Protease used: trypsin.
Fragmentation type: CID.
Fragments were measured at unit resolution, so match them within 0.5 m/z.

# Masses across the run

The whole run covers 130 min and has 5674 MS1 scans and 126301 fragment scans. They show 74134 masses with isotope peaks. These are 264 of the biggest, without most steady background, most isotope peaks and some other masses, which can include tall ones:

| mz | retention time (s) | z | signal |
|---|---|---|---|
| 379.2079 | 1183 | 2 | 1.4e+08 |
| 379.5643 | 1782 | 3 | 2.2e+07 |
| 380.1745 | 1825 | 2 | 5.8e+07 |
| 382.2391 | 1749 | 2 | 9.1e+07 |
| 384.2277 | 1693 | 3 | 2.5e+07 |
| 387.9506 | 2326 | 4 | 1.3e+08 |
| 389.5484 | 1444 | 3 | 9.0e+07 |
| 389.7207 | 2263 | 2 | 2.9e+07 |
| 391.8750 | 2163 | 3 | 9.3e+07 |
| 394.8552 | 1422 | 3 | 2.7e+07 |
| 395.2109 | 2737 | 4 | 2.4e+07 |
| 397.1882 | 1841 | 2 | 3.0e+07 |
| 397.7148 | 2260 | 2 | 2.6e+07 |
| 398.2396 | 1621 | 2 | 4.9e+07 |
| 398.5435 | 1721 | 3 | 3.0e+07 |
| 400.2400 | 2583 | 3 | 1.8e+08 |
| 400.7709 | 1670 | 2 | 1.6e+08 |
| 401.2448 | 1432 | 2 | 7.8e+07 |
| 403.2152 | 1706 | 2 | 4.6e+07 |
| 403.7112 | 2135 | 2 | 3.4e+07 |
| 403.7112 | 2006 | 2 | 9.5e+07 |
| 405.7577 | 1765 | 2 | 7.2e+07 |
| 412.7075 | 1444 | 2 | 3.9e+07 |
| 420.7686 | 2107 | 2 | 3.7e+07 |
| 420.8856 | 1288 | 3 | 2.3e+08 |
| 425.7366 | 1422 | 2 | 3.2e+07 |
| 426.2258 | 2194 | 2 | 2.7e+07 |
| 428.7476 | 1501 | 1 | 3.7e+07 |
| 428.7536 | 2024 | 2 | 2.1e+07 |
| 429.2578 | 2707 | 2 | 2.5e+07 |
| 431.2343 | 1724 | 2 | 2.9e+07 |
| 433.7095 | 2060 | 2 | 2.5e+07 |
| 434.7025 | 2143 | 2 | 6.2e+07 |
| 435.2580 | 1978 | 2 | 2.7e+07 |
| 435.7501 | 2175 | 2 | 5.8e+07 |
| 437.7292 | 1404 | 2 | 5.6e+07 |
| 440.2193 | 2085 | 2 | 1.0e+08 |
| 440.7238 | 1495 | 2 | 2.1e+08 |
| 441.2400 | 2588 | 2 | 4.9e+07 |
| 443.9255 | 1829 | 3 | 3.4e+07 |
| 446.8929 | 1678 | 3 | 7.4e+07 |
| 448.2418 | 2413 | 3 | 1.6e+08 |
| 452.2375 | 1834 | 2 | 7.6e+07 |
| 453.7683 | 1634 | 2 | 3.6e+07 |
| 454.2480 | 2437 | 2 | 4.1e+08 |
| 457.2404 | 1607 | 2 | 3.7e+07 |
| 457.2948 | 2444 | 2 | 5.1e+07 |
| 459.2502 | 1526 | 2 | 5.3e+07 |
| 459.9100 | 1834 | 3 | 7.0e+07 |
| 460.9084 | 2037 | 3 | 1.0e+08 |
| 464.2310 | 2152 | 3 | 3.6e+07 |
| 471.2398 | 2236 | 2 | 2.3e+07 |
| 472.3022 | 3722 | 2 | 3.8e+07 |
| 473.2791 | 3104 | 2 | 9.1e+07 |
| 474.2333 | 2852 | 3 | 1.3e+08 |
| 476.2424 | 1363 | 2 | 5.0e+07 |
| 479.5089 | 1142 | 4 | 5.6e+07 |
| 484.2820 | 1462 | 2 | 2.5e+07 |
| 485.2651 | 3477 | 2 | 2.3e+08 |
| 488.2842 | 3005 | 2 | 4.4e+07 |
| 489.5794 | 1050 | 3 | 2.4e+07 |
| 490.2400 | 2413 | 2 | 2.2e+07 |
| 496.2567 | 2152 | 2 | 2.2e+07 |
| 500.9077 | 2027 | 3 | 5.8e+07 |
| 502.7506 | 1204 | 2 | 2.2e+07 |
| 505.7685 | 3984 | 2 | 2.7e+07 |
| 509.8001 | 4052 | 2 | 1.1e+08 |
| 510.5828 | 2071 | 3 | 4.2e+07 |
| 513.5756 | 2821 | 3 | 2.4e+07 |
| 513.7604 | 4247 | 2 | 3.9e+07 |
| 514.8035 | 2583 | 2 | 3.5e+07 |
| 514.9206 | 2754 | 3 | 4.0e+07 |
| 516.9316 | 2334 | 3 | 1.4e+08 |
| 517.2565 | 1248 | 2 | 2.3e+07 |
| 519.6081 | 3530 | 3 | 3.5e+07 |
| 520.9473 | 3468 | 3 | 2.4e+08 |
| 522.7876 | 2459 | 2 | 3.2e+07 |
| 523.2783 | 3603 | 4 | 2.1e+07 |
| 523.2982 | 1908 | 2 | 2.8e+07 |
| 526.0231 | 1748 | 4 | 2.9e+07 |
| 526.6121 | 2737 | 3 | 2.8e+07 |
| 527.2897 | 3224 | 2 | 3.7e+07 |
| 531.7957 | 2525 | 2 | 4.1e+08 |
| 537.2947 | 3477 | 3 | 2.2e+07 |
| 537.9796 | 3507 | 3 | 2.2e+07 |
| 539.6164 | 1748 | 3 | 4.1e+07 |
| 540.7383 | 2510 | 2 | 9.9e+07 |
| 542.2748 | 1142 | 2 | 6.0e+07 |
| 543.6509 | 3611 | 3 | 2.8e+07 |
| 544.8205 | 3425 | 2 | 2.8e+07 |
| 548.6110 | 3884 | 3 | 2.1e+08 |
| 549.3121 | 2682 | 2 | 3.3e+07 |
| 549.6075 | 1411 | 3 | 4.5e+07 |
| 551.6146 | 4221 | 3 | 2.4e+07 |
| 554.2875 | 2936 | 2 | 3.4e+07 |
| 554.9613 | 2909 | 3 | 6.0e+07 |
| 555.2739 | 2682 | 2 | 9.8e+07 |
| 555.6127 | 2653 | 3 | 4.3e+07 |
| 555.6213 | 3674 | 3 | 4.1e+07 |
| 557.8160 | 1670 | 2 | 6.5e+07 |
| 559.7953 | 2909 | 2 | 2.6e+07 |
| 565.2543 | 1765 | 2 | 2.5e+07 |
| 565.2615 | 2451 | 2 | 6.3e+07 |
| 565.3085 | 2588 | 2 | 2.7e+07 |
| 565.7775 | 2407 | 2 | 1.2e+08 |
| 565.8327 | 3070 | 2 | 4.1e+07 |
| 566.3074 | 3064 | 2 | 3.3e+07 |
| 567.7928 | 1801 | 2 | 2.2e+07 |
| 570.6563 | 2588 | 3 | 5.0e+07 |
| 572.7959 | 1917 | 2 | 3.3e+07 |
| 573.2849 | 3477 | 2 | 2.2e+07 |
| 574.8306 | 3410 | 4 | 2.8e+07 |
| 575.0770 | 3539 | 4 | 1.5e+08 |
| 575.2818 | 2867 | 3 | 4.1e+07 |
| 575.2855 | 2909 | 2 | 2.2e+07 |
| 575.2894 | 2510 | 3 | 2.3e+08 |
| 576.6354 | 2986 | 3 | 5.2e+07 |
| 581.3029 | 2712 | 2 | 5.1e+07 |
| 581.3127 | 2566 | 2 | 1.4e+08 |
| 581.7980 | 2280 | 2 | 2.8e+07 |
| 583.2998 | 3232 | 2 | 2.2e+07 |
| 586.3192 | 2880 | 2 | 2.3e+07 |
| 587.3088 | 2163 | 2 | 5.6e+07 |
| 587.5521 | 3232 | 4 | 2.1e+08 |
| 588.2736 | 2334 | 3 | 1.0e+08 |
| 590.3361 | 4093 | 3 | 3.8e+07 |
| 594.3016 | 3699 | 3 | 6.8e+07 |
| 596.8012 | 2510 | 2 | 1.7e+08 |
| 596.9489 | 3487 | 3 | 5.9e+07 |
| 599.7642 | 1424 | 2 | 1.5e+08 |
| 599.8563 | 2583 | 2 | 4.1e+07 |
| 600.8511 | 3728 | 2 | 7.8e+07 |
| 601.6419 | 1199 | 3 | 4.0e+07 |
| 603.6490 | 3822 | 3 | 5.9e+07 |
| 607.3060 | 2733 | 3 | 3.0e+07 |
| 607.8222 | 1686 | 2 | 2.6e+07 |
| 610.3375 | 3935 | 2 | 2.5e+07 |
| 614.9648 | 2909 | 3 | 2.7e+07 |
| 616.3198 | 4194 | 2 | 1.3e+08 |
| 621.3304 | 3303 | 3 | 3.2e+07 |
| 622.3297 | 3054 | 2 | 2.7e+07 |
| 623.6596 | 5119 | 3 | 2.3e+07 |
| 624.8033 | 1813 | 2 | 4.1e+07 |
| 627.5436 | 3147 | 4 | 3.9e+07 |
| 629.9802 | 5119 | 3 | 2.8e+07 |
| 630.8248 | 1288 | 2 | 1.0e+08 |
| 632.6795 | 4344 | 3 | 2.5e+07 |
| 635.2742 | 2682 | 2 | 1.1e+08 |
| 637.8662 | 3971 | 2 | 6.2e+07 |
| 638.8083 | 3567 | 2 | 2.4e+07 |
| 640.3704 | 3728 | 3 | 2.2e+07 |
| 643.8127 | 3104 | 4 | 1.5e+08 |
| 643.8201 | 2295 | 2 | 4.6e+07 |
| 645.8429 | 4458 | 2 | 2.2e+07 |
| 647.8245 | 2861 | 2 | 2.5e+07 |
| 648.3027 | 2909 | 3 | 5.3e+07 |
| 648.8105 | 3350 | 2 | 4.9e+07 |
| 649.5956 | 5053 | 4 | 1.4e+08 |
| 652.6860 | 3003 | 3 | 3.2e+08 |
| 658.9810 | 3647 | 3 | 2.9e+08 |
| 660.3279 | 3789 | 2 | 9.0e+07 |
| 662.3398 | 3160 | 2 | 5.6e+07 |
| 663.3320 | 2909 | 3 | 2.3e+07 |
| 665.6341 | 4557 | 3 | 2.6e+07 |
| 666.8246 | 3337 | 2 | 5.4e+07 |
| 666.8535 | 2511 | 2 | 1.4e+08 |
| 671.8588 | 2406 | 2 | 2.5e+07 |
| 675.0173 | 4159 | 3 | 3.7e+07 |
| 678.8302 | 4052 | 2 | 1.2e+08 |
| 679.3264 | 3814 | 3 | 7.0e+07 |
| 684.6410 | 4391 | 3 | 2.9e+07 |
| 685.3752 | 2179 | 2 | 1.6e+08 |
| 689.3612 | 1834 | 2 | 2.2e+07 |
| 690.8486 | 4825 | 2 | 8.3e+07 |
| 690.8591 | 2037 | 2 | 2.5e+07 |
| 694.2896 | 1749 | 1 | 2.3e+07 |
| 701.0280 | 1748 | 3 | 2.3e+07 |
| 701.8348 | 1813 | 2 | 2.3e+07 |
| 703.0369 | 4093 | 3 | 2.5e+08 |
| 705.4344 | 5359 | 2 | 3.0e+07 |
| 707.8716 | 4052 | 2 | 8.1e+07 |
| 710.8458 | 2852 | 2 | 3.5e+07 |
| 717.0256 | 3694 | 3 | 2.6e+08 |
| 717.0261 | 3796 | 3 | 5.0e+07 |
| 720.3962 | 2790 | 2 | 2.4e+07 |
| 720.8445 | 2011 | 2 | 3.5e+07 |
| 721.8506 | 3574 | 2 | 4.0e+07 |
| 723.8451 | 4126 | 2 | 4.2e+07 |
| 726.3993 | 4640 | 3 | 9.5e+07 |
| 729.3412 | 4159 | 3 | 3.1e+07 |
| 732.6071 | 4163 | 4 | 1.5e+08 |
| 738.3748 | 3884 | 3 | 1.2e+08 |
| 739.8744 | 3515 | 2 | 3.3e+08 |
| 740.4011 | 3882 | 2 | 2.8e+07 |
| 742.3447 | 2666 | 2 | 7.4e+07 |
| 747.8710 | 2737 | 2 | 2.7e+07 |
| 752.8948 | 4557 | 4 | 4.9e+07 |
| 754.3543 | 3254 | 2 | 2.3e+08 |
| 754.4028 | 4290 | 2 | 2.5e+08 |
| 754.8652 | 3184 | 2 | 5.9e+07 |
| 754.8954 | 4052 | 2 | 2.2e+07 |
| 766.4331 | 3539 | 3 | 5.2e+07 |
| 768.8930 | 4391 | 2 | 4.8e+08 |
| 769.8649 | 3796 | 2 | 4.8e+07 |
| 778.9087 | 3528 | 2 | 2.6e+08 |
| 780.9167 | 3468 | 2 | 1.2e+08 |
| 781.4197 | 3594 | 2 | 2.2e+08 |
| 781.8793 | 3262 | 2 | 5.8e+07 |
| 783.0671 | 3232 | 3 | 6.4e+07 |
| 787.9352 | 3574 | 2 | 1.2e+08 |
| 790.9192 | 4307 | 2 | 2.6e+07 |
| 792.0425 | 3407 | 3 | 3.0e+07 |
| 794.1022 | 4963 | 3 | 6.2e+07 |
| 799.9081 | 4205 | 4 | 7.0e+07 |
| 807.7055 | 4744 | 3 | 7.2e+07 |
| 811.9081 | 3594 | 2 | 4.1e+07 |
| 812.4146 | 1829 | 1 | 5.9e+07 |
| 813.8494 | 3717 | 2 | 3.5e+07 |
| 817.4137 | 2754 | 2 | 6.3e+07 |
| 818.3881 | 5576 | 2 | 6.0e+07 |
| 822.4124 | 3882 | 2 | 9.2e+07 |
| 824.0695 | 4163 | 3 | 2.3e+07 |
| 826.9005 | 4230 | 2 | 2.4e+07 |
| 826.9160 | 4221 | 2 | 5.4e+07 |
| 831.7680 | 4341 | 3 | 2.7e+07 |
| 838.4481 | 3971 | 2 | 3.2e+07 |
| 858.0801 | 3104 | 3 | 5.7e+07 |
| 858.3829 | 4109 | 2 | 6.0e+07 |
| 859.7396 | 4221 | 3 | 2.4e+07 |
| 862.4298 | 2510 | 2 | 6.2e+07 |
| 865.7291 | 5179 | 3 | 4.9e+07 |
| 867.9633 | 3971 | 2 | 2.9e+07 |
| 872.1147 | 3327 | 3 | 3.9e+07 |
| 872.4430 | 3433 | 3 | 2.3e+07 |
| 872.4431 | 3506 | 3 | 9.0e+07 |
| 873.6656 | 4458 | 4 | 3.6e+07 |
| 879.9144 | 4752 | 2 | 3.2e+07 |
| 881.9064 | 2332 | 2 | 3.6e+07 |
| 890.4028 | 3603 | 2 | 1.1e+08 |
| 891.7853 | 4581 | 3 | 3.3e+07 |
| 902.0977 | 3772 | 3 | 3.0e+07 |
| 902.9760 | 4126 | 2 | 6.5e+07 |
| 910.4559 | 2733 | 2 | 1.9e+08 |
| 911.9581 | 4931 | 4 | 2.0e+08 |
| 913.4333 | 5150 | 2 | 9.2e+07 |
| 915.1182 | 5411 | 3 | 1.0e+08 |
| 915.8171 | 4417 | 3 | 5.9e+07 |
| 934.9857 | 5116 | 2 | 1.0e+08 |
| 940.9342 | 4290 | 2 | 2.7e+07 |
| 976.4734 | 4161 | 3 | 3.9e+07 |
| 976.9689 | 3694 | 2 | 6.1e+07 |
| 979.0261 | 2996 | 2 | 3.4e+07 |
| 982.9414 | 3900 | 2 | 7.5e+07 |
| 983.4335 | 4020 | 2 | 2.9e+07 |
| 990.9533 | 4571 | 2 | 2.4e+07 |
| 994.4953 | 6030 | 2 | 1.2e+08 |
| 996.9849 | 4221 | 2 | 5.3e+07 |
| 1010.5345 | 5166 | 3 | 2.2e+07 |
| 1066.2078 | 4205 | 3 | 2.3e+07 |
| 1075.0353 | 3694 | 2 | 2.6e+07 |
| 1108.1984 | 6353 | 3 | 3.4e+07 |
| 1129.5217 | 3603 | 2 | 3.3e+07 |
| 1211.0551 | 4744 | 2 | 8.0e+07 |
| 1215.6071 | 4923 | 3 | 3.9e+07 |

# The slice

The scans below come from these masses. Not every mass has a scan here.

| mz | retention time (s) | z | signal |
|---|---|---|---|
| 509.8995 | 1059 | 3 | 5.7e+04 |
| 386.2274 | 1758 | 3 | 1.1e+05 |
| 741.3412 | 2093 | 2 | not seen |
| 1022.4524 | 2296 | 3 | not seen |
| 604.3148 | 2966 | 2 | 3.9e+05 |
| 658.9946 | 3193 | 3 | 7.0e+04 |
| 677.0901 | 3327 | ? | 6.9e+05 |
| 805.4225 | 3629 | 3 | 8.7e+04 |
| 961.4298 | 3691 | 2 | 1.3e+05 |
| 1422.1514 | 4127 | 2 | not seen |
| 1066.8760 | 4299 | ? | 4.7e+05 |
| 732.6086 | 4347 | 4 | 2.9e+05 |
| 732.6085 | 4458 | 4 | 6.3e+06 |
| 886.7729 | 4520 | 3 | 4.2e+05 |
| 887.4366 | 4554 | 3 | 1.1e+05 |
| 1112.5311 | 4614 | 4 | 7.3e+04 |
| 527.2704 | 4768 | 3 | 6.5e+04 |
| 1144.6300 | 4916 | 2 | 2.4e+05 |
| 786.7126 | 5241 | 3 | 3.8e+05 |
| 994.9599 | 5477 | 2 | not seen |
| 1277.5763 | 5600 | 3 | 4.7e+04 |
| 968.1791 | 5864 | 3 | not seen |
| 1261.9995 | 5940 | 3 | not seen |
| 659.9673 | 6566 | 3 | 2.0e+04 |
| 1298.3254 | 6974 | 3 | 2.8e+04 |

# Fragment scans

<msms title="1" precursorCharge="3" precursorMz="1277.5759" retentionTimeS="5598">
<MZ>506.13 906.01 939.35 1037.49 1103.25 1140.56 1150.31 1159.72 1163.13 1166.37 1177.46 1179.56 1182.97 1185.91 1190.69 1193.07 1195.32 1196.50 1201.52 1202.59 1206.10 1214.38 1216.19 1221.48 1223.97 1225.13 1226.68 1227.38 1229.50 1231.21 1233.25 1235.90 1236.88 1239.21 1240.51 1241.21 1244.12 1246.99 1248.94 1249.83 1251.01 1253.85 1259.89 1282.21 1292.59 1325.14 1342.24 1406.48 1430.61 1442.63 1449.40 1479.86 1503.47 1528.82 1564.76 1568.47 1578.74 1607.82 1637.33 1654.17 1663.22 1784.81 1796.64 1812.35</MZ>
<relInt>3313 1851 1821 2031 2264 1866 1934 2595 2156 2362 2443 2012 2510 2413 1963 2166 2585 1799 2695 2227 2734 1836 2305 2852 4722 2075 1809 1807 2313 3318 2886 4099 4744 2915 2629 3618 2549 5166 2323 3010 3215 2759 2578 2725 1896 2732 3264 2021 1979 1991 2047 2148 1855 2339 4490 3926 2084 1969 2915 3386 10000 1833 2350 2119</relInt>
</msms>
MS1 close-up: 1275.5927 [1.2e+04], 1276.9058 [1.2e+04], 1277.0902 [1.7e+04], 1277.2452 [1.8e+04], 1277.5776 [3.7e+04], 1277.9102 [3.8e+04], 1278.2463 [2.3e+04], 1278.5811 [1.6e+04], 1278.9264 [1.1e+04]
Rank 1: unassigned

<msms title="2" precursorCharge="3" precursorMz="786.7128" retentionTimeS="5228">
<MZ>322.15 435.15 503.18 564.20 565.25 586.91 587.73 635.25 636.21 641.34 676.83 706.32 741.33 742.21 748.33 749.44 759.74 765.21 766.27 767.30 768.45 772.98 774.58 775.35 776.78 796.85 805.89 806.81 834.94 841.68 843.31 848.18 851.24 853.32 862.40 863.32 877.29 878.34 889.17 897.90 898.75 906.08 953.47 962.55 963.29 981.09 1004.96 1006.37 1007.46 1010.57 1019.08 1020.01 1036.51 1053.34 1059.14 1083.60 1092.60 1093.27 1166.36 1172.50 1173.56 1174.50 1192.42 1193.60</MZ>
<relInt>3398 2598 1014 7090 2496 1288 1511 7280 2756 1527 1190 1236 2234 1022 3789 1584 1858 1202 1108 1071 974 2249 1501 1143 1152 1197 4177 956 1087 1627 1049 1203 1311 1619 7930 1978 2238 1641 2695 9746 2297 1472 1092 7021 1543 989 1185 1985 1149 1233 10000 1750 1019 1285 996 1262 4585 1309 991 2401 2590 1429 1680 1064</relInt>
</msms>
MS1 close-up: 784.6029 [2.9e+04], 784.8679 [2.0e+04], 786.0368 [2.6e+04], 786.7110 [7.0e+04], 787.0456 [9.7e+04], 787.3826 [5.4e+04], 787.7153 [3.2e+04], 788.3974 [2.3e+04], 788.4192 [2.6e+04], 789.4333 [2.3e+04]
Rank 1: IFDRN(deam)ADGYIDAEELAEIFR
Probability correct: 75%
Competing matches: IFDR(cit)NADGYIDAEELAEIFR (10%); anything else (15%)
Matched peaks (top candidate):
y2: 322.15
y3: 435.15
y4: 564.20
y5: 635.25
y6: 748.33
y7: 877.29
y8: 1006.37
y10: 1192.42
b9: 1053.34
b10: 1166.36
b11++: 641.34
b12++: 676.83
b13++: 741.33
b14++: 805.89
b15++: 862.40
b16++: 897.90
b17++: 962.55
b18++: 1019.08
b19++: 1092.60
b14-H2O++: 796.85
b15-H2O++: 853.32
b17-H2O++: 953.47
b19-H2O++: 1083.60
y4 13C: 565.25
y5 13C: 636.21
y6 13C: 749.44
y8 13C: 1007.46
y10 13C: 1193.60

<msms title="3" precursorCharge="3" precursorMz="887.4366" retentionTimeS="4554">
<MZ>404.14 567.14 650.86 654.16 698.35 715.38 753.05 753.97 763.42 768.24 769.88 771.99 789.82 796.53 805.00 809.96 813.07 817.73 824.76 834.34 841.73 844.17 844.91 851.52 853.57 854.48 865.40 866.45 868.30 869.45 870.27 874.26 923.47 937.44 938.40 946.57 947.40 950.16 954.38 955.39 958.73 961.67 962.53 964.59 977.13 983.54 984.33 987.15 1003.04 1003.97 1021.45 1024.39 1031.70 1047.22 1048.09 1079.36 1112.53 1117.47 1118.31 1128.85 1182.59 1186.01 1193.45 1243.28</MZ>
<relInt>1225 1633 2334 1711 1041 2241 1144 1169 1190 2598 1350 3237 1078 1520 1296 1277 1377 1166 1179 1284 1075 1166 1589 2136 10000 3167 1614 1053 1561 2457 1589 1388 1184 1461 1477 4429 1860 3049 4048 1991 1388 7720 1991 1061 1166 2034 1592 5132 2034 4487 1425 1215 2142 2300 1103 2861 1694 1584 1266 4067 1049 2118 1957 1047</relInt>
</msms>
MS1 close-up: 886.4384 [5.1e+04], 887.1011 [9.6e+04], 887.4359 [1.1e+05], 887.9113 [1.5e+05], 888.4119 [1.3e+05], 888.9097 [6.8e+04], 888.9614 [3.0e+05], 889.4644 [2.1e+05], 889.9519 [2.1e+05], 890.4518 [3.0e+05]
Rank 1: GIIQHAPNLENIELYWNSYNN(deam)R with an M+1 precursor
Probability correct: 85%
Competing matches: anything else (15%)
Matched peaks:
y3: 404.14
y4: 567.14
y5: 654.16
y6: 768.24
y7: 954.38
y8: 1117.47
y21+++: 868.30
b12++: 650.86
b13++: 715.38
b14++: 771.99
b15++: 853.57
b16++: 946.57
b17++: 1003.97
b19++: 1128.85
b21++: 1243.28
y7-NH3 or b16-H2O++: 937.44
b18++ or y17-H2O++: 1047.22
y7 13C: 955.39
y8 13C: 1118.31

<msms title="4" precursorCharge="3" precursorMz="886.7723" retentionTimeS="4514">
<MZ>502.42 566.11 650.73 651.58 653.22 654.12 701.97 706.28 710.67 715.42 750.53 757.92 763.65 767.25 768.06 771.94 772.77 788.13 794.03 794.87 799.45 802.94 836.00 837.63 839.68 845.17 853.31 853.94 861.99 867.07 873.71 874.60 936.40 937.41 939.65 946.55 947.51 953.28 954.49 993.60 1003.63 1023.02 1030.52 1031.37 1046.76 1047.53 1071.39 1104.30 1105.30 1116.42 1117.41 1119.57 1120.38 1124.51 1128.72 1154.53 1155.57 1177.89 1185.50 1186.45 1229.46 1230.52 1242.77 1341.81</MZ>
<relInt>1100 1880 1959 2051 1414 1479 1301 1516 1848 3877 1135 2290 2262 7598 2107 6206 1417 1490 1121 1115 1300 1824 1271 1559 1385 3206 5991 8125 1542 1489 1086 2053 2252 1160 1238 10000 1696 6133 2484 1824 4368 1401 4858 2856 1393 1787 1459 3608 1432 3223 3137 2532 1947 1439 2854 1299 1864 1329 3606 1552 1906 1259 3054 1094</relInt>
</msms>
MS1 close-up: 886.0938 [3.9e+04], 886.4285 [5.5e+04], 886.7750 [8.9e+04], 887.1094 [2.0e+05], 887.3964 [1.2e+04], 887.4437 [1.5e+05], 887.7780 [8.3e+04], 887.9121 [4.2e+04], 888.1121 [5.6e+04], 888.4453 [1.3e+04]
Rank 1: GIIQHAPNLENIELYWNSYNNR
Probability correct: 99%
Matched peaks:
y4: 566.11
y5: 653.22
y6: 767.25
y7: 953.28
y8: 1116.42
y9: 1229.46
y18++: 1124.51
b12++: 650.73
b13++: 715.42
b14++: 771.94
b15++: 853.94
b16++: 946.55
b17++: 1003.63
b19++: 1128.72
b20++: 1185.50
b21++: 1242.77
y6 13C: 768.06
y9 13C: 1230.52

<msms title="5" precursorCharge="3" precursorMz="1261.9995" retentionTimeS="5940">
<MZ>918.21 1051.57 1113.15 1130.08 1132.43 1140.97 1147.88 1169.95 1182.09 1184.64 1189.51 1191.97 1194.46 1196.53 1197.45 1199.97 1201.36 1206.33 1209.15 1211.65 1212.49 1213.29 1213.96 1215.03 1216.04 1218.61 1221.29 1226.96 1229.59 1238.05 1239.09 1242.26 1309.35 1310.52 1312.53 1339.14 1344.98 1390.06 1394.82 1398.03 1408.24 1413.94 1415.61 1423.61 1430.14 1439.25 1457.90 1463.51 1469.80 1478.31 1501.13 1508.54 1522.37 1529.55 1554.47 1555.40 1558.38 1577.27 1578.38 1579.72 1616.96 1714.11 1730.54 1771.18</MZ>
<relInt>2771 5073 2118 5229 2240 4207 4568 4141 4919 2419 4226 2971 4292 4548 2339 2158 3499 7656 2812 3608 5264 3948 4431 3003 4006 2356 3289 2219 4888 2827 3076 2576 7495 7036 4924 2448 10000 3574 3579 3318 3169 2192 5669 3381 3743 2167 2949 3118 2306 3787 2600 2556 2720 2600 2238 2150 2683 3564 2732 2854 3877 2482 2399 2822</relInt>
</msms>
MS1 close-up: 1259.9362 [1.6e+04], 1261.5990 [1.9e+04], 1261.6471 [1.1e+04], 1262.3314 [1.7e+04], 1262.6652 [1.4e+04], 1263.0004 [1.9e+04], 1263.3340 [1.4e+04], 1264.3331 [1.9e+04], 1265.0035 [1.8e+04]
Rank 1: KPSPEELDQGIDPNSPLFQAILDNPVVQLGLTNPK
Probability correct: 90%
Matched peaks:
y13: 1394.82
y21++: 1132.43
y22++: 1189.51
y23++: 1238.05
b11: 1194.46
b26++: 1408.24
b27++: 1457.90
b32++: 1714.11
a15: 1579.72

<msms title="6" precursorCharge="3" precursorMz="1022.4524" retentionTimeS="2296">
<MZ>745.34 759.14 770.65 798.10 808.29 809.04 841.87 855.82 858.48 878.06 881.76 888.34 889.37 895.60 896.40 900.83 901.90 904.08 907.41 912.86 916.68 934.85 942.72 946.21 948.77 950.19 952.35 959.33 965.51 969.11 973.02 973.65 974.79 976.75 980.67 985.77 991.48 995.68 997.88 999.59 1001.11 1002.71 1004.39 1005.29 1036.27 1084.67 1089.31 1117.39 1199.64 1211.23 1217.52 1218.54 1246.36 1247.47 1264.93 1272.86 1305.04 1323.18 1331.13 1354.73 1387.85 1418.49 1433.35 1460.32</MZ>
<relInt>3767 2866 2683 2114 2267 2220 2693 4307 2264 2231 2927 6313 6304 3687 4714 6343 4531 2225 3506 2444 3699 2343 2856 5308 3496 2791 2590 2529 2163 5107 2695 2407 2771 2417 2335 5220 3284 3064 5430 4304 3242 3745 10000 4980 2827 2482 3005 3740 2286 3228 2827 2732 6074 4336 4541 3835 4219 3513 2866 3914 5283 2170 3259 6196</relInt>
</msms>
Rank 1: ETPWHGQGQDQ(deam)GQGPSQESAAEQGAVEKQ
Probability correct: 35%
Competing matches: ETPWHGQ(deam)GQDQGQGPSQESAAEQGAVEKQ (15%); ETPWHGQGQDQGQ(deam)GPSQESAAEQGAVEKQ (15%); ETPWHGQGQ(deam)DQGQGPSQESAAEQGAVEKQ (10%); anything else (25%)
Matched peaks (top candidate):
y7: 759.14
y8: 888.34
y9: 959.33
y11: 1117.39
y18++: 900.83
y19++: 965.51
y27++: 1418.49
b18++: 974.79
b21++: 1089.31
b28++: 1460.32
y16++ or a7: 808.29
y12 or b24++: 1246.36

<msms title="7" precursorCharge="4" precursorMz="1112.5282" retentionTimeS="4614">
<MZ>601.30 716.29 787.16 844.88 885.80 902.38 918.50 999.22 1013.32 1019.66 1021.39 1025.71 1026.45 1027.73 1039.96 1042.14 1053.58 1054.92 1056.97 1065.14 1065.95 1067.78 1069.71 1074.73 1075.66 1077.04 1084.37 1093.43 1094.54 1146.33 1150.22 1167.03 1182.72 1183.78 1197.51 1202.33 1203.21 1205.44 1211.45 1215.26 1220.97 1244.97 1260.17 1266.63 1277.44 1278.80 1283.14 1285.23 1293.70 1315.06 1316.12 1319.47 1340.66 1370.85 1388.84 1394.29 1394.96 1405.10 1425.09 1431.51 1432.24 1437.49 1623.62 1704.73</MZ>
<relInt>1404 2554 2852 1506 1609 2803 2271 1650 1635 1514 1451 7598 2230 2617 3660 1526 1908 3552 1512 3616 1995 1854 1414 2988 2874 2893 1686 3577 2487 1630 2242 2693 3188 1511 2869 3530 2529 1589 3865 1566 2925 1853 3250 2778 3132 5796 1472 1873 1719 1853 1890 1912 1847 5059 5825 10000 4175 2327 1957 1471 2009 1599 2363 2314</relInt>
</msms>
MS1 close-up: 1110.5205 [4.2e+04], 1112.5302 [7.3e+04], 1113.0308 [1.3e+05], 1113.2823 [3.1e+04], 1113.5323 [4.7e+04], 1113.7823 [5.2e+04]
Rank 1: HEAFESDLAAHQDRVEQ(deam)IAAIAQELNELDYHDAVNVNDR
Probability correct: 30%
Competing matches: HEAFESDLAAHQDRVEQIAAIAQELNELDYHDAVNVNDR with an M+1 precursor (25%); HEAFESDLAAHQ(deam)DRVEQIAAIAQELNELDYHDAVNVNDR (15%); HEAFESDLAAHQDRVEQIAAIAQ(deam)ELNELDYHDAVNVNDR (10%); anything else (20%)
Matched peaks (top candidate):
y6: 716.29
y7: 787.16
y8: 902.38
y10: 1202.33
y20++: 1150.22
y32+++: 1211.45
y34+++: 1278.80
y37+++: 1394.29
y38+++: 1437.49
b16++: 918.50
b18++: 1039.96
b21++: 1167.03
b23++: 1266.63
b29++: 1623.62
b30++: 1704.73
b31+++: 1182.72
b32+++: 1220.97
b34+++: 1277.44
b38+++: 1425.09
y9-H2O: 1021.39
b12-NH3: 1319.47
b23+++ or b15-H2O++: 844.88
y36+++ or y24++: 1370.85
y10 13C: 1203.21

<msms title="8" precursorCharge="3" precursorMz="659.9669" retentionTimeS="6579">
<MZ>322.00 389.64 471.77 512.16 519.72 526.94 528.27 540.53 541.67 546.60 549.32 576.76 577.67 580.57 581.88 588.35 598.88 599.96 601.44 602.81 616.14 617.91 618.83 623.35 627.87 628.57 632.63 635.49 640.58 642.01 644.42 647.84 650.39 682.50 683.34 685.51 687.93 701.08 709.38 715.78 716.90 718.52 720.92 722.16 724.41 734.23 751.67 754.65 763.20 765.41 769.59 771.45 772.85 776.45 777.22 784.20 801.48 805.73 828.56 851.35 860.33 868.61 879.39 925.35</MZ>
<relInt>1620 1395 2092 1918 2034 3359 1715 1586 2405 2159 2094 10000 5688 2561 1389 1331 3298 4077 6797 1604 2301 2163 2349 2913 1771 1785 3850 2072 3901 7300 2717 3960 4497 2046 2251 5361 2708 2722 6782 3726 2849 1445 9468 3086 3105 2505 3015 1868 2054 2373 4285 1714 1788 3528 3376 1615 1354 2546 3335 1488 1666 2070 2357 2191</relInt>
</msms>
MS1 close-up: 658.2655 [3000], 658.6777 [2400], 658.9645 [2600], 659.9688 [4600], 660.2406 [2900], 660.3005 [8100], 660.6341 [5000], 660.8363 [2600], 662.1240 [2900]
Rank 1: none found

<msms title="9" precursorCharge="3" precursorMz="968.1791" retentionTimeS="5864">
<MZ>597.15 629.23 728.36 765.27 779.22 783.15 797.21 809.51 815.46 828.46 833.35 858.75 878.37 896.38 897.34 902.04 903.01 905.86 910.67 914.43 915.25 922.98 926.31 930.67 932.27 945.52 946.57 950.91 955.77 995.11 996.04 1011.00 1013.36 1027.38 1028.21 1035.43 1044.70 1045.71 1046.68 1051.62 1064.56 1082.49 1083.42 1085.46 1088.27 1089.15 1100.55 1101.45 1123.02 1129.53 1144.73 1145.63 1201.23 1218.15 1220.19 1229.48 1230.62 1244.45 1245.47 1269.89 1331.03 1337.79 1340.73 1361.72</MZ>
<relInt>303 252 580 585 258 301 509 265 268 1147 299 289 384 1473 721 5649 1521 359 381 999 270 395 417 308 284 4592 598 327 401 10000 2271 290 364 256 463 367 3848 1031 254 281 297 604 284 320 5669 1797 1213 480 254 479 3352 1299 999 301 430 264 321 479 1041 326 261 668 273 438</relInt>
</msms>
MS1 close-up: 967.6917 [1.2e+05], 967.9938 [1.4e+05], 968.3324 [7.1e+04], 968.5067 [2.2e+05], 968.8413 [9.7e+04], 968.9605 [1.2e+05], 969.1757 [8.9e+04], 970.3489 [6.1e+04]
Rank 1: EVDASLLSVVSFPAFAVEDSHLVELTK
Probability correct: 99%
Matched peaks:
y12: 1340.73
y15++: 828.46
y16++: 902.04
y17++: 945.52
y18++: 995.11
y19++: 1044.70
y20++: 1088.27
y21++: 1144.73
y22++: 1201.23
y25++: 1337.79
b7: 728.36
b8: 815.46
b9: 914.43
b11: 1100.55
b9-H2O: 896.38
b9-H2O 13C: 897.34
b9 13C: 915.25
b11 13C: 1101.45

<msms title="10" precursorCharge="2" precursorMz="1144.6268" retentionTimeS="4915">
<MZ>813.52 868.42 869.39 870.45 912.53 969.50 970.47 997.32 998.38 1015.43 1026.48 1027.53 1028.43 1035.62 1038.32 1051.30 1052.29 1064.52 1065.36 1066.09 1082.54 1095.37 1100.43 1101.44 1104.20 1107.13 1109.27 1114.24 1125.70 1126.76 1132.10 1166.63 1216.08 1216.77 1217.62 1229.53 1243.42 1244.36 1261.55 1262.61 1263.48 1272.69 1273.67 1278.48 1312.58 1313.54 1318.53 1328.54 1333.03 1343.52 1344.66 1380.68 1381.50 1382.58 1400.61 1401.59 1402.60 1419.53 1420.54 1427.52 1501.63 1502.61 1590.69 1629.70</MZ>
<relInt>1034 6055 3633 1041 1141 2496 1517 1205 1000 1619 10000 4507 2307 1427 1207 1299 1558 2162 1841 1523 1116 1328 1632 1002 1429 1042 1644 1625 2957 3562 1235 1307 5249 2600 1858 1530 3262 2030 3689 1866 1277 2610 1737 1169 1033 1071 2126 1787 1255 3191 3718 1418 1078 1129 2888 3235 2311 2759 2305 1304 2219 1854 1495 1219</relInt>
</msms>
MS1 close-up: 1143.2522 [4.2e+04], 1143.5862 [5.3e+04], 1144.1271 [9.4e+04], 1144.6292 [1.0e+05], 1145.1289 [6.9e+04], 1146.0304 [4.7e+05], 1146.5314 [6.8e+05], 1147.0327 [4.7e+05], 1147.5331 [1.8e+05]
Rank 1: ALIGMTAGATGAFVGTPAEVALIR with an M+1 precursor
Probability correct: 90%
Matched peaks:
y8: 868.42
y9: 969.50
y10: 1026.48
y11: 1125.70
y12: 1272.69
y13: 1343.52
y14: 1400.61
y15: 1501.63
y17: 1629.70
b12: 1015.43
b14: 1261.55
b15: 1318.53
b16: 1419.53
b12-H2O: 997.32
b16-H2O: 1401.59
y8 13C: 869.39
y9 13C: 970.47
y10 13C: 1027.53
b14 13C: 1262.61
y12 13C: 1273.67
b16-H2O 13C: 1402.60
b16 13C: 1420.54
y15 13C: 1502.61

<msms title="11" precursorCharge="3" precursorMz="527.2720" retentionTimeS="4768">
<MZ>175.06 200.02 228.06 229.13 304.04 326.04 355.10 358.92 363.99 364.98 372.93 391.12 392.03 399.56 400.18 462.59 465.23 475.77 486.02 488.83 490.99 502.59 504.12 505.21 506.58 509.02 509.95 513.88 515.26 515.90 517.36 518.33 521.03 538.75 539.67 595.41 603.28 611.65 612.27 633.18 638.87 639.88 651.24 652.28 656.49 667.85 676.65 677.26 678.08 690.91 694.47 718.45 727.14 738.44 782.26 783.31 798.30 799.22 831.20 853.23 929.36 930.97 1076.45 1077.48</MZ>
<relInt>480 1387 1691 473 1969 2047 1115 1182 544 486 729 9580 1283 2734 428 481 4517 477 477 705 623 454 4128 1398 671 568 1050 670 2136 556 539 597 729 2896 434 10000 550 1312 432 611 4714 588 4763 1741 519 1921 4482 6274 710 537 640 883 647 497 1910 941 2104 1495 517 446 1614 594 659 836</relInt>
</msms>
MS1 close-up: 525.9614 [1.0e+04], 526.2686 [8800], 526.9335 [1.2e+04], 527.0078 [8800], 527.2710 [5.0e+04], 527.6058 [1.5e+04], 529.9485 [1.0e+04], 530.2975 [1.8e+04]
Rank 1: NIMPLSAAMFLSER
Probability correct: 99%
Matched peaks:
y1: 175.06
y2: 304.04
y3: 391.12
y4: 504.12
y5: 651.24
y5++: 326.04
y6: 782.26
y7: 853.23
y8++: 462.59
y11++: 611.65
y12++: 677.26
b2: 228.06
b3: 358.92
b7: 727.14
b7++: 363.99
b8: 798.30
b8++: 399.56
b9: 929.36
b9++: 465.23
b10: 1076.45
b10++: 538.75
b11++: 595.41
b12++: 638.87
y5-H2O: 633.18
y12-H2O++: 667.85
b7-H2O++: 355.10
a2: 200.02
y3 13C: 392.03
y4 13C: 505.21
y5 13C: 652.28
y6 13C: 783.31

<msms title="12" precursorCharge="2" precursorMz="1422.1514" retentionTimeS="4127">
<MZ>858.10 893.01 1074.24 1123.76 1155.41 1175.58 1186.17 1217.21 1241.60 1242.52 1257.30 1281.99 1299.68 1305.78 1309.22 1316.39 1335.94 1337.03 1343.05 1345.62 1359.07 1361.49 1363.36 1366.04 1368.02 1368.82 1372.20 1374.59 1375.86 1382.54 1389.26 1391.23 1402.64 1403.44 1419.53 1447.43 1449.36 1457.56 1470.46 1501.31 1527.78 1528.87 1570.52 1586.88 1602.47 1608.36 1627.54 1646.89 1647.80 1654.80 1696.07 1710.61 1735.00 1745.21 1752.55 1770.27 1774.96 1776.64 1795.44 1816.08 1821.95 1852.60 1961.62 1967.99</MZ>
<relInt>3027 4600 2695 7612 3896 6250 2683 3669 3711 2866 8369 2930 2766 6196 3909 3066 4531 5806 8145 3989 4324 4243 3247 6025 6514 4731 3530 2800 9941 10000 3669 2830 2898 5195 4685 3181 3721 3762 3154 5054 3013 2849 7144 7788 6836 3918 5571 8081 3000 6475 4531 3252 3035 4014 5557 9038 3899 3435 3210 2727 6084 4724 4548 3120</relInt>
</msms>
Rank 1: TASAYDYGYSHGLTDSSLLLEDYSSK
Probability correct: 90%
Matched peaks:
y11: 1241.60
y13: 1457.56
y14: 1570.52
y15: 1627.54
y21++: 1175.58
y24++: 1335.94
b15: 1602.47
b17: 1776.64
y11 13C: 1242.52

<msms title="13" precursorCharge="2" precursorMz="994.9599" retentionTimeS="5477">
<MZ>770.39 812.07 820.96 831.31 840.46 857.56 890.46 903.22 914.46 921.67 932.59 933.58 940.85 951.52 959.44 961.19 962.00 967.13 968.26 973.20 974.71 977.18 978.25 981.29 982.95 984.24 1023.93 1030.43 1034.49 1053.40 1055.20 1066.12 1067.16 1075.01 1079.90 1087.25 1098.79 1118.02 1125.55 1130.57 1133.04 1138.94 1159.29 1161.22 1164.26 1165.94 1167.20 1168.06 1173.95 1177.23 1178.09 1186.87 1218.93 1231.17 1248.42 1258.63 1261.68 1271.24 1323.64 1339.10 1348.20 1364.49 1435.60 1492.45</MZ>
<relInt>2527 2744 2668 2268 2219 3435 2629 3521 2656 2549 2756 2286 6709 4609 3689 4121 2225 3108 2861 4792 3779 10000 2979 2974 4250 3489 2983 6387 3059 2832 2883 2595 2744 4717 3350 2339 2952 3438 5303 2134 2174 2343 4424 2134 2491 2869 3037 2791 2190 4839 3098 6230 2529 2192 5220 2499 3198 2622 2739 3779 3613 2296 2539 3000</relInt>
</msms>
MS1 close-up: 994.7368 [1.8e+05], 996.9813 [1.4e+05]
Rank 1: YFVSEGFELFCAQSFSK
Probability correct: 40%
Competing matches: anything else (60%)
Matched peaks:
y7: 770.39
y9: 1030.43
y10: 1159.29
y13: 1492.45
b8: 959.44

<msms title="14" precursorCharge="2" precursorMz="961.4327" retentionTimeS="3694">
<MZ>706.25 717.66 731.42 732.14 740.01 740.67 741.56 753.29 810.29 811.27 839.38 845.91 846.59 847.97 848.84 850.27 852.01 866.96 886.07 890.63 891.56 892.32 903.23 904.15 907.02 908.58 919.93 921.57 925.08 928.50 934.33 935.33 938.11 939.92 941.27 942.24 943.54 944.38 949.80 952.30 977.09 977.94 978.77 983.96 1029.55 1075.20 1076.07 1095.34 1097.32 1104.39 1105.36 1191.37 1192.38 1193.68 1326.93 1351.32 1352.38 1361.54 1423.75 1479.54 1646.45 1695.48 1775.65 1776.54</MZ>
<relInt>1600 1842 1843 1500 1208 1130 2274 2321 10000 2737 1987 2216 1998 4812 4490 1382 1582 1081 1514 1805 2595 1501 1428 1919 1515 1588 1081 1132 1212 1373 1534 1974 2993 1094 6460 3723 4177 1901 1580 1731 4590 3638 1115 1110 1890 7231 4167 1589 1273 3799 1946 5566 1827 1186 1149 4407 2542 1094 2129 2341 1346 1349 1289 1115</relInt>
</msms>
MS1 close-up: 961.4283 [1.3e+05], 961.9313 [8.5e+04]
Rank 1: LLSQ(deam)QC(cam)SYMGGC(cam)FLEK
Probability correct: 80%
Competing matches: LLSQQ(deam)C(cam)SYMGGC(cam)FLEK (10%); LLSQQC(cam)SYMGGC(cam)FLEK with an M+1 precursor (5%)
Matched peaks (top candidate):
y6: 753.29
y7: 810.29
y8: 941.27
y9: 1104.39
y10: 1191.37
y11: 1351.32
y12: 1479.54
y14: 1695.48
b15: 1775.65
b9-NH3: 1095.34
prec-H2O++: 952.30
y7 13C: 811.27
y8 13C: 942.24
y9 13C: 1105.36
y10 13C: 1192.38
y11 13C: 1352.38
b15 13C: 1776.54

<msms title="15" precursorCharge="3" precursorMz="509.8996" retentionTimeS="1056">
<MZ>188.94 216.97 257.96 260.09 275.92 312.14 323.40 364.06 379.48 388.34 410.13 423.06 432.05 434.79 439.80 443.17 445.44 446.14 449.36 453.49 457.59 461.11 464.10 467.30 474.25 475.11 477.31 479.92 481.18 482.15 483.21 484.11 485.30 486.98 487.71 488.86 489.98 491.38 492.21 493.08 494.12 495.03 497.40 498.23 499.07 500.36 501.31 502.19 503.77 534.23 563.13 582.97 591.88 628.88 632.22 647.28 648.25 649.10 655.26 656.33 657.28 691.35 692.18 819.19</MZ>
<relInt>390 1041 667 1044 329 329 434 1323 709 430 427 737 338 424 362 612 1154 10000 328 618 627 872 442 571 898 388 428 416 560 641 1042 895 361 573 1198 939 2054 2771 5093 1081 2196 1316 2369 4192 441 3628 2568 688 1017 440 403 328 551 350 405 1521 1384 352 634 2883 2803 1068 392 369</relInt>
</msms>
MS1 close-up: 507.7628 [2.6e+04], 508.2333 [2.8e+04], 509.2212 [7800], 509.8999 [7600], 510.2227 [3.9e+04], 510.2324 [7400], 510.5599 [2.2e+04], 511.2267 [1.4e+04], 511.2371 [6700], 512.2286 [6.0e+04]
Rank 1: not identified

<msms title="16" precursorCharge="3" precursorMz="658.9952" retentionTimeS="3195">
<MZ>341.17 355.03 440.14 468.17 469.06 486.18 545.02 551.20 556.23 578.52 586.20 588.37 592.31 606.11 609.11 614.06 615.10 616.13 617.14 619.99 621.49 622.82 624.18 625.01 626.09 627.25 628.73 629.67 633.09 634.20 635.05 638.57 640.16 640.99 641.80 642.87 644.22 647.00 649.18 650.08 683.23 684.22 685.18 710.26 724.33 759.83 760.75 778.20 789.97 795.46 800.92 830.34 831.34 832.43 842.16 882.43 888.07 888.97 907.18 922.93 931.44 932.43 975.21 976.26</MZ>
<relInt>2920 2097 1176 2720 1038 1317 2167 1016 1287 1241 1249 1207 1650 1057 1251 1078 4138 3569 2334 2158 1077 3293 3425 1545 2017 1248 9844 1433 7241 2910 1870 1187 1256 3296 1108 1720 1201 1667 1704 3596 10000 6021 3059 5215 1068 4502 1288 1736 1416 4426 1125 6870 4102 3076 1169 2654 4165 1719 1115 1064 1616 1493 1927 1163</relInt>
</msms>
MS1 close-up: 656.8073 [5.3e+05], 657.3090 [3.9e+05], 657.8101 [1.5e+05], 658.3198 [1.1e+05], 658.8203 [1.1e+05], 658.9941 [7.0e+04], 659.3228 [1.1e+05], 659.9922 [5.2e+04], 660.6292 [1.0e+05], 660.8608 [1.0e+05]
Rank 1: ISNAAVSVNDHSALAQFCK
Probability correct: 99%
Matched peaks:
y13++: 710.26
y14++: 759.83
y15++: 795.46
y17++: 888.07
y18++: 931.44
b6: 556.23
b10++: 486.18
b16++: 789.97
b8-H2O: 724.33

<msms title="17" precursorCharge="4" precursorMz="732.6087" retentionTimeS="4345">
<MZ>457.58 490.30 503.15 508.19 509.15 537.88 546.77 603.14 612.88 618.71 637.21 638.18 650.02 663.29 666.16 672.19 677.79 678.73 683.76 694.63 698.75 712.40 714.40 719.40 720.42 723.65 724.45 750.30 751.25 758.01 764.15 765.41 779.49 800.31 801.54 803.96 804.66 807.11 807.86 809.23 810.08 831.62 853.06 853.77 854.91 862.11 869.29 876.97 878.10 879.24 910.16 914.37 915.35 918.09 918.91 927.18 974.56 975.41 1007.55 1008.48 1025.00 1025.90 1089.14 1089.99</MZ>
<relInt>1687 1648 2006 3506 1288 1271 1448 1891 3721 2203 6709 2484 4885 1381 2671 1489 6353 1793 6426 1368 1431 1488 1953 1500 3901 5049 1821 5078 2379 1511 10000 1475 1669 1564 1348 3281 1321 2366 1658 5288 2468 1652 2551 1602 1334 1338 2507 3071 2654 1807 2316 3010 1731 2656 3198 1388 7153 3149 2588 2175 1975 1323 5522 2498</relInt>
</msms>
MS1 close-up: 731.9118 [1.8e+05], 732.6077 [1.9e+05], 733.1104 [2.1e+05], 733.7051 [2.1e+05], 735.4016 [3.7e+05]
Rank 1: HPN(deam)GTQETILLNHTFNETQIEWFR with an M+1 precursor
Probability correct: 85%
Competing matches: anything else (15%)
Matched peaks:
y4: 637.21
y5: 750.30
b10++: 546.77
b14++: 779.49
b16++: 910.16
b18++: 1025.00
b18+++: 683.76
b19++: 1089.14
y3 or b5: 508.19
y15+++ or b17+++: 650.02
y14++ or b23+++: 918.09
y15++ or b17++: 974.56
y4 13C: 638.18
y5 13C: 751.25

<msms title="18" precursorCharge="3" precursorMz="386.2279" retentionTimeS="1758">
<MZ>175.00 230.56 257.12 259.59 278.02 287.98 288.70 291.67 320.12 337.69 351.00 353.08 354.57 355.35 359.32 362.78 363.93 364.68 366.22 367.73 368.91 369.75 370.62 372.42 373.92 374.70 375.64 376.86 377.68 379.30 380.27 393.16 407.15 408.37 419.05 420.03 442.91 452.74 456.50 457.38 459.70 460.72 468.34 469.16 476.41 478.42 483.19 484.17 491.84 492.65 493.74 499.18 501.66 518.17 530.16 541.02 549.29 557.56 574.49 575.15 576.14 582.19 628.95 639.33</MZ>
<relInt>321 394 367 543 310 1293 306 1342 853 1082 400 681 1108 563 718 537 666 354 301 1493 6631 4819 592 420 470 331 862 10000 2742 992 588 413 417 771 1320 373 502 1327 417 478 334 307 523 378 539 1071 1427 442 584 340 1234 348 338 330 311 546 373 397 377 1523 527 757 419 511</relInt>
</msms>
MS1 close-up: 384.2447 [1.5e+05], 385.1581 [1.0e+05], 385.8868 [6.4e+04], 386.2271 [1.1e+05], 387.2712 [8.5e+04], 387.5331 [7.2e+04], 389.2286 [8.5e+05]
Rank 1: KGVVVVGVEDR
Probability correct: 99%
Matched peaks:
y1: 175.00
y3: 419.05
y4: 518.17
y5: 575.15
y5++: 287.98
y6++: 337.69
b5: 483.19
b6: 582.19
b6++: 291.67
b7: 639.33
b7++: 320.12
y3 13C: 420.03
b5 13C: 484.17
y5 13C: 576.14

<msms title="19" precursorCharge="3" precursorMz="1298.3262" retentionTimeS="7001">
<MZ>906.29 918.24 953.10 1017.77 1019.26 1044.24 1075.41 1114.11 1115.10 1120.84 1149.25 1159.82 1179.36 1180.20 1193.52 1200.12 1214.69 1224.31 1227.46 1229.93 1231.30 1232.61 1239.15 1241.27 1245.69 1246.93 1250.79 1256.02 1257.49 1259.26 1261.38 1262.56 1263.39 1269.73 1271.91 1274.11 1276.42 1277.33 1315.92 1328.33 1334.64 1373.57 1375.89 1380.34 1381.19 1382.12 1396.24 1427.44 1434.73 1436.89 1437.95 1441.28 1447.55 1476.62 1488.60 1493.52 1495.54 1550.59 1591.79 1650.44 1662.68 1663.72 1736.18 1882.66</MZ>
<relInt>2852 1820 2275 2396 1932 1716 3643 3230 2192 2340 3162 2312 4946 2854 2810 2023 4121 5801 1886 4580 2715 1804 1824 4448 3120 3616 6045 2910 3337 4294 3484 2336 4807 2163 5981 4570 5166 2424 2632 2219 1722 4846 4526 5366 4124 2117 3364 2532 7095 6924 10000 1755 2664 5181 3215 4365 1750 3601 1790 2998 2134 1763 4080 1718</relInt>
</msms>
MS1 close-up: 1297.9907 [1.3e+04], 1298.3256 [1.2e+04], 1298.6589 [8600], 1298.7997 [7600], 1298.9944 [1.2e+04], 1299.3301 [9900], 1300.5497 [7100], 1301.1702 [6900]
Rank 1: QFEMEELILELAAQVLEDKGVGFGLVDSEKDAAVAK with an M+1 precursor
Probability correct: 30%
Competing matches: QFEMEELILELAAQ(deam)VLEDKGVGFGLVDSEKDAAVAK (25%); Q(deam)FEMEELILELAAQVLEDKGVGFGLVDSEKDAAVAK (25%); anything else (20%)
Matched peaks (top candidate):
y12: 1245.69
y17: 1662.68
y25++: 1259.26
y26++: 1315.92
y27++: 1380.34
y28++: 1436.89
y29++: 1493.52
y35++: 1882.66
b21++: 1193.52
y17 13C: 1663.72

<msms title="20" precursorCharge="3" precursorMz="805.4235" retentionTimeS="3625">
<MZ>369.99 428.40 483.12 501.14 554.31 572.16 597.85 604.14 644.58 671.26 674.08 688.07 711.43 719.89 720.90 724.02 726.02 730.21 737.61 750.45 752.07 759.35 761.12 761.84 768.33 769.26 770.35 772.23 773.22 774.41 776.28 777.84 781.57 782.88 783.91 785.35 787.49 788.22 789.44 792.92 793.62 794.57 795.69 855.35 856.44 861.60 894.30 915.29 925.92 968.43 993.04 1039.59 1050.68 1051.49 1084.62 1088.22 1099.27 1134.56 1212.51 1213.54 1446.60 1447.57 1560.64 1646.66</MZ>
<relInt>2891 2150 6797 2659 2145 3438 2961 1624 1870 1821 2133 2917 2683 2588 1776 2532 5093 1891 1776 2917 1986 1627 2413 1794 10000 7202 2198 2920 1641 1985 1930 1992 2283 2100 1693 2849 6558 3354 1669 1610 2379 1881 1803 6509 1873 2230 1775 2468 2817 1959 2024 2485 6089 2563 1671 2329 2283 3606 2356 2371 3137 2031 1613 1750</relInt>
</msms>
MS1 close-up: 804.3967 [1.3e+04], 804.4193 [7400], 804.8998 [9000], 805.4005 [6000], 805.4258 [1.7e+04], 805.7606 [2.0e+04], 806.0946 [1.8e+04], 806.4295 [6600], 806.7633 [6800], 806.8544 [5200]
Rank 1: (pyro)-QQPYQMRPSLYALSPVKEPAK
Probability correct: 99%
Matched peaks:
y5: 572.16
y6: 671.26
y7: 768.33
y8: 855.35
y8++: 428.40
y9: 968.43
y14++: 750.45
y16++: 894.30
y19++: 1088.22
y19+++: 726.02
b6: 759.35
b7: 915.29
b10: 1212.51
b12: 1446.60
b12++: 724.02
b14: 1646.66
b18++: 1050.68
b20++: 1134.56
y5-H2O: 554.31
b4-NH3: 483.12
b10-H2O++: 597.85
y10 or y18++: 1039.59
b19++ or b9: 1099.27
y8 13C: 856.44
b12 13C: 1447.57

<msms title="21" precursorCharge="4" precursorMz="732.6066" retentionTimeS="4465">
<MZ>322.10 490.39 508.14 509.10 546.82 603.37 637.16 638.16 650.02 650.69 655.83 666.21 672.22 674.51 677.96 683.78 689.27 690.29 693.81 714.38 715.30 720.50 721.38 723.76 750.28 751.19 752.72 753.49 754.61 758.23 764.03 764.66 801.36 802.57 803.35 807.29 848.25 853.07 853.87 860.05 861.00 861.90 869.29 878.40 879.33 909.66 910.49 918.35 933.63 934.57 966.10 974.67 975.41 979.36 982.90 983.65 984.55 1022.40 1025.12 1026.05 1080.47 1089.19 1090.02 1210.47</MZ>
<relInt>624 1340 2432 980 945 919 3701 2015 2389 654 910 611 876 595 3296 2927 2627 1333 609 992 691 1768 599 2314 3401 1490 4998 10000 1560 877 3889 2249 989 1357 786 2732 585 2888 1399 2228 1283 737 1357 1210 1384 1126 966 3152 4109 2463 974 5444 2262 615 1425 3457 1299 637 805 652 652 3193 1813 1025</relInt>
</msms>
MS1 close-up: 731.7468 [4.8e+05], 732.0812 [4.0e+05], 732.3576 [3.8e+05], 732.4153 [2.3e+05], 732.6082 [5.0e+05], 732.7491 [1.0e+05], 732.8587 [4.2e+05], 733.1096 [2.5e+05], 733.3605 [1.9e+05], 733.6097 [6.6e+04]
Rank 1: HPN(deam)GTQETILLNHTFN(deam)ETQIEWFR
Probability correct: 30%
Competing matches: HPN(deam)GTQETILLNHTFNETQIEWFR with an M+1 precursor (30%); HPN(deam)GTQETILLN(deam)HTFNETQIEWFR (15%); HPN(deam)GTQETILLNHTFNETQ(deam)IEWFR (5%); anything else (20%)
Matched peaks (top candidate):
y4: 637.16
y5: 750.28
y6: 878.40
y14++: 918.35
b10++: 546.82
b11++: 603.37
b19++: 1089.19
y16-H2O++: 1022.40
b8-H2O: 848.25
b19-H2O++: 1080.47
b9++ or y7++: 490.39
y3 or b5: 508.14
b20+++ or y18+++: 764.66
b15++ or y13-H2O++: 853.07
b17-H2O++ or y15-H2O++: 966.10
b17++ or y15++: 974.67
y19++ or b21++: 1210.47
y4 13C: 638.16
y5 13C: 751.19

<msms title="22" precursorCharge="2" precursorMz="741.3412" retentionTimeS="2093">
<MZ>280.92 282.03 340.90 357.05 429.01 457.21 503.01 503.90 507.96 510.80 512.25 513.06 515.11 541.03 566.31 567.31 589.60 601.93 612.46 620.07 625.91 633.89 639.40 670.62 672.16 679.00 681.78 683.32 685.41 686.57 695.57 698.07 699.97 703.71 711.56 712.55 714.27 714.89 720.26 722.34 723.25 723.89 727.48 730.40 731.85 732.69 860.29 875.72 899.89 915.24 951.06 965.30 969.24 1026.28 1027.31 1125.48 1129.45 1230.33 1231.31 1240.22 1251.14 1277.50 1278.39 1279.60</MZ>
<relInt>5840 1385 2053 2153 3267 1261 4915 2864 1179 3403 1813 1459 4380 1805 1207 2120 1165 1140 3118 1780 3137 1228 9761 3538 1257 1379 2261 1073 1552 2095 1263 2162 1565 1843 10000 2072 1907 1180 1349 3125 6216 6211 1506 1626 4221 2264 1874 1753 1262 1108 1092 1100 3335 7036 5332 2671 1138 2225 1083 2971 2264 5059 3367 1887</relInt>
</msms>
Rank 1: IQDVGPSDC(cam)ATYR
Probability correct: 90%
Matched peaks:
y8: 969.24
y9: 1026.28
y10: 1125.48
y11: 1240.22
b3: 357.05
prec-H2O++: 731.85
y9 13C: 1027.31

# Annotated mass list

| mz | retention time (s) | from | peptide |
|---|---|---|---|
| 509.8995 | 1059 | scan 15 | unlabelled |
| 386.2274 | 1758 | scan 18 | KGVVVVGVEDR |
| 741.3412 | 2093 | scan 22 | IQDVGPSDC(cam)ATYR |
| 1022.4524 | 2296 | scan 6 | ETPWHGQGQDQ(deam)GQGPSQESAAEQGAVEKQ (only a guess) |
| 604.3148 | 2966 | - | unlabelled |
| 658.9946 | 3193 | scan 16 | ISNAAVSVNDHSALAQFCK |
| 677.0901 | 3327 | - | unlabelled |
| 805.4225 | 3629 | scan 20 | (pyro)-QQPYQMRPSLYALSPVKEPAK |
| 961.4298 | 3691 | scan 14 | LLSQ(deam)QC(cam)SYMGGC(cam)FLEK (modification uncertain) |
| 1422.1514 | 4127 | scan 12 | TASAYDYGYSHGLTDSSLLLEDYSSK |
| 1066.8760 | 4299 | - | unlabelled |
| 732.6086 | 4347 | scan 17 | HPN(deam)GTQETILLNHTFNETQIEWFR with an M+1 precursor |
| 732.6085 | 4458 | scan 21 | HPN(deam)GTQETILLNHTFN(deam)ETQIEWFR (modification uncertain) |
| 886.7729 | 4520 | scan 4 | GIIQHAPNLENIELYWNSYNNR |
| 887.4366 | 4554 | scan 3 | GIIQHAPNLENIELYWNSYNN(deam)R with an M+1 precursor |
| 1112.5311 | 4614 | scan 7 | HEAFESDLAAHQDRVEQ(deam)IAAIAQELNELDYHDAVNVNDR (only a guess) |
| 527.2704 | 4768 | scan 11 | NIMPLSAAMFLSER |
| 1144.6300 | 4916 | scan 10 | ALIGMTAGATGAFVGTPAEVALIR with an M+1 precursor |
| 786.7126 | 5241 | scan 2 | IFDRN(deam)ADGYIDAEELAEIFR (site uncertain) |
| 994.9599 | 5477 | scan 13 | YFVSEGFELFCAQSFSK (only a guess) |
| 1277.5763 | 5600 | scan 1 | unlabelled |
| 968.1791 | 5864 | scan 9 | EVDASLLSVVSFPAFAVEDSHLVELTK |
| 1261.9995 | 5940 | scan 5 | KPSPEELDQGIDPNSPLFQAILDNPVVQLGLTNPK |
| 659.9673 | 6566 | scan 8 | unlabelled |
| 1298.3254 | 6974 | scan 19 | QFEMEELILELAAQVLEDKGVGFGLVDSEKDAAVAK with an M+1 precursor (only a guess) |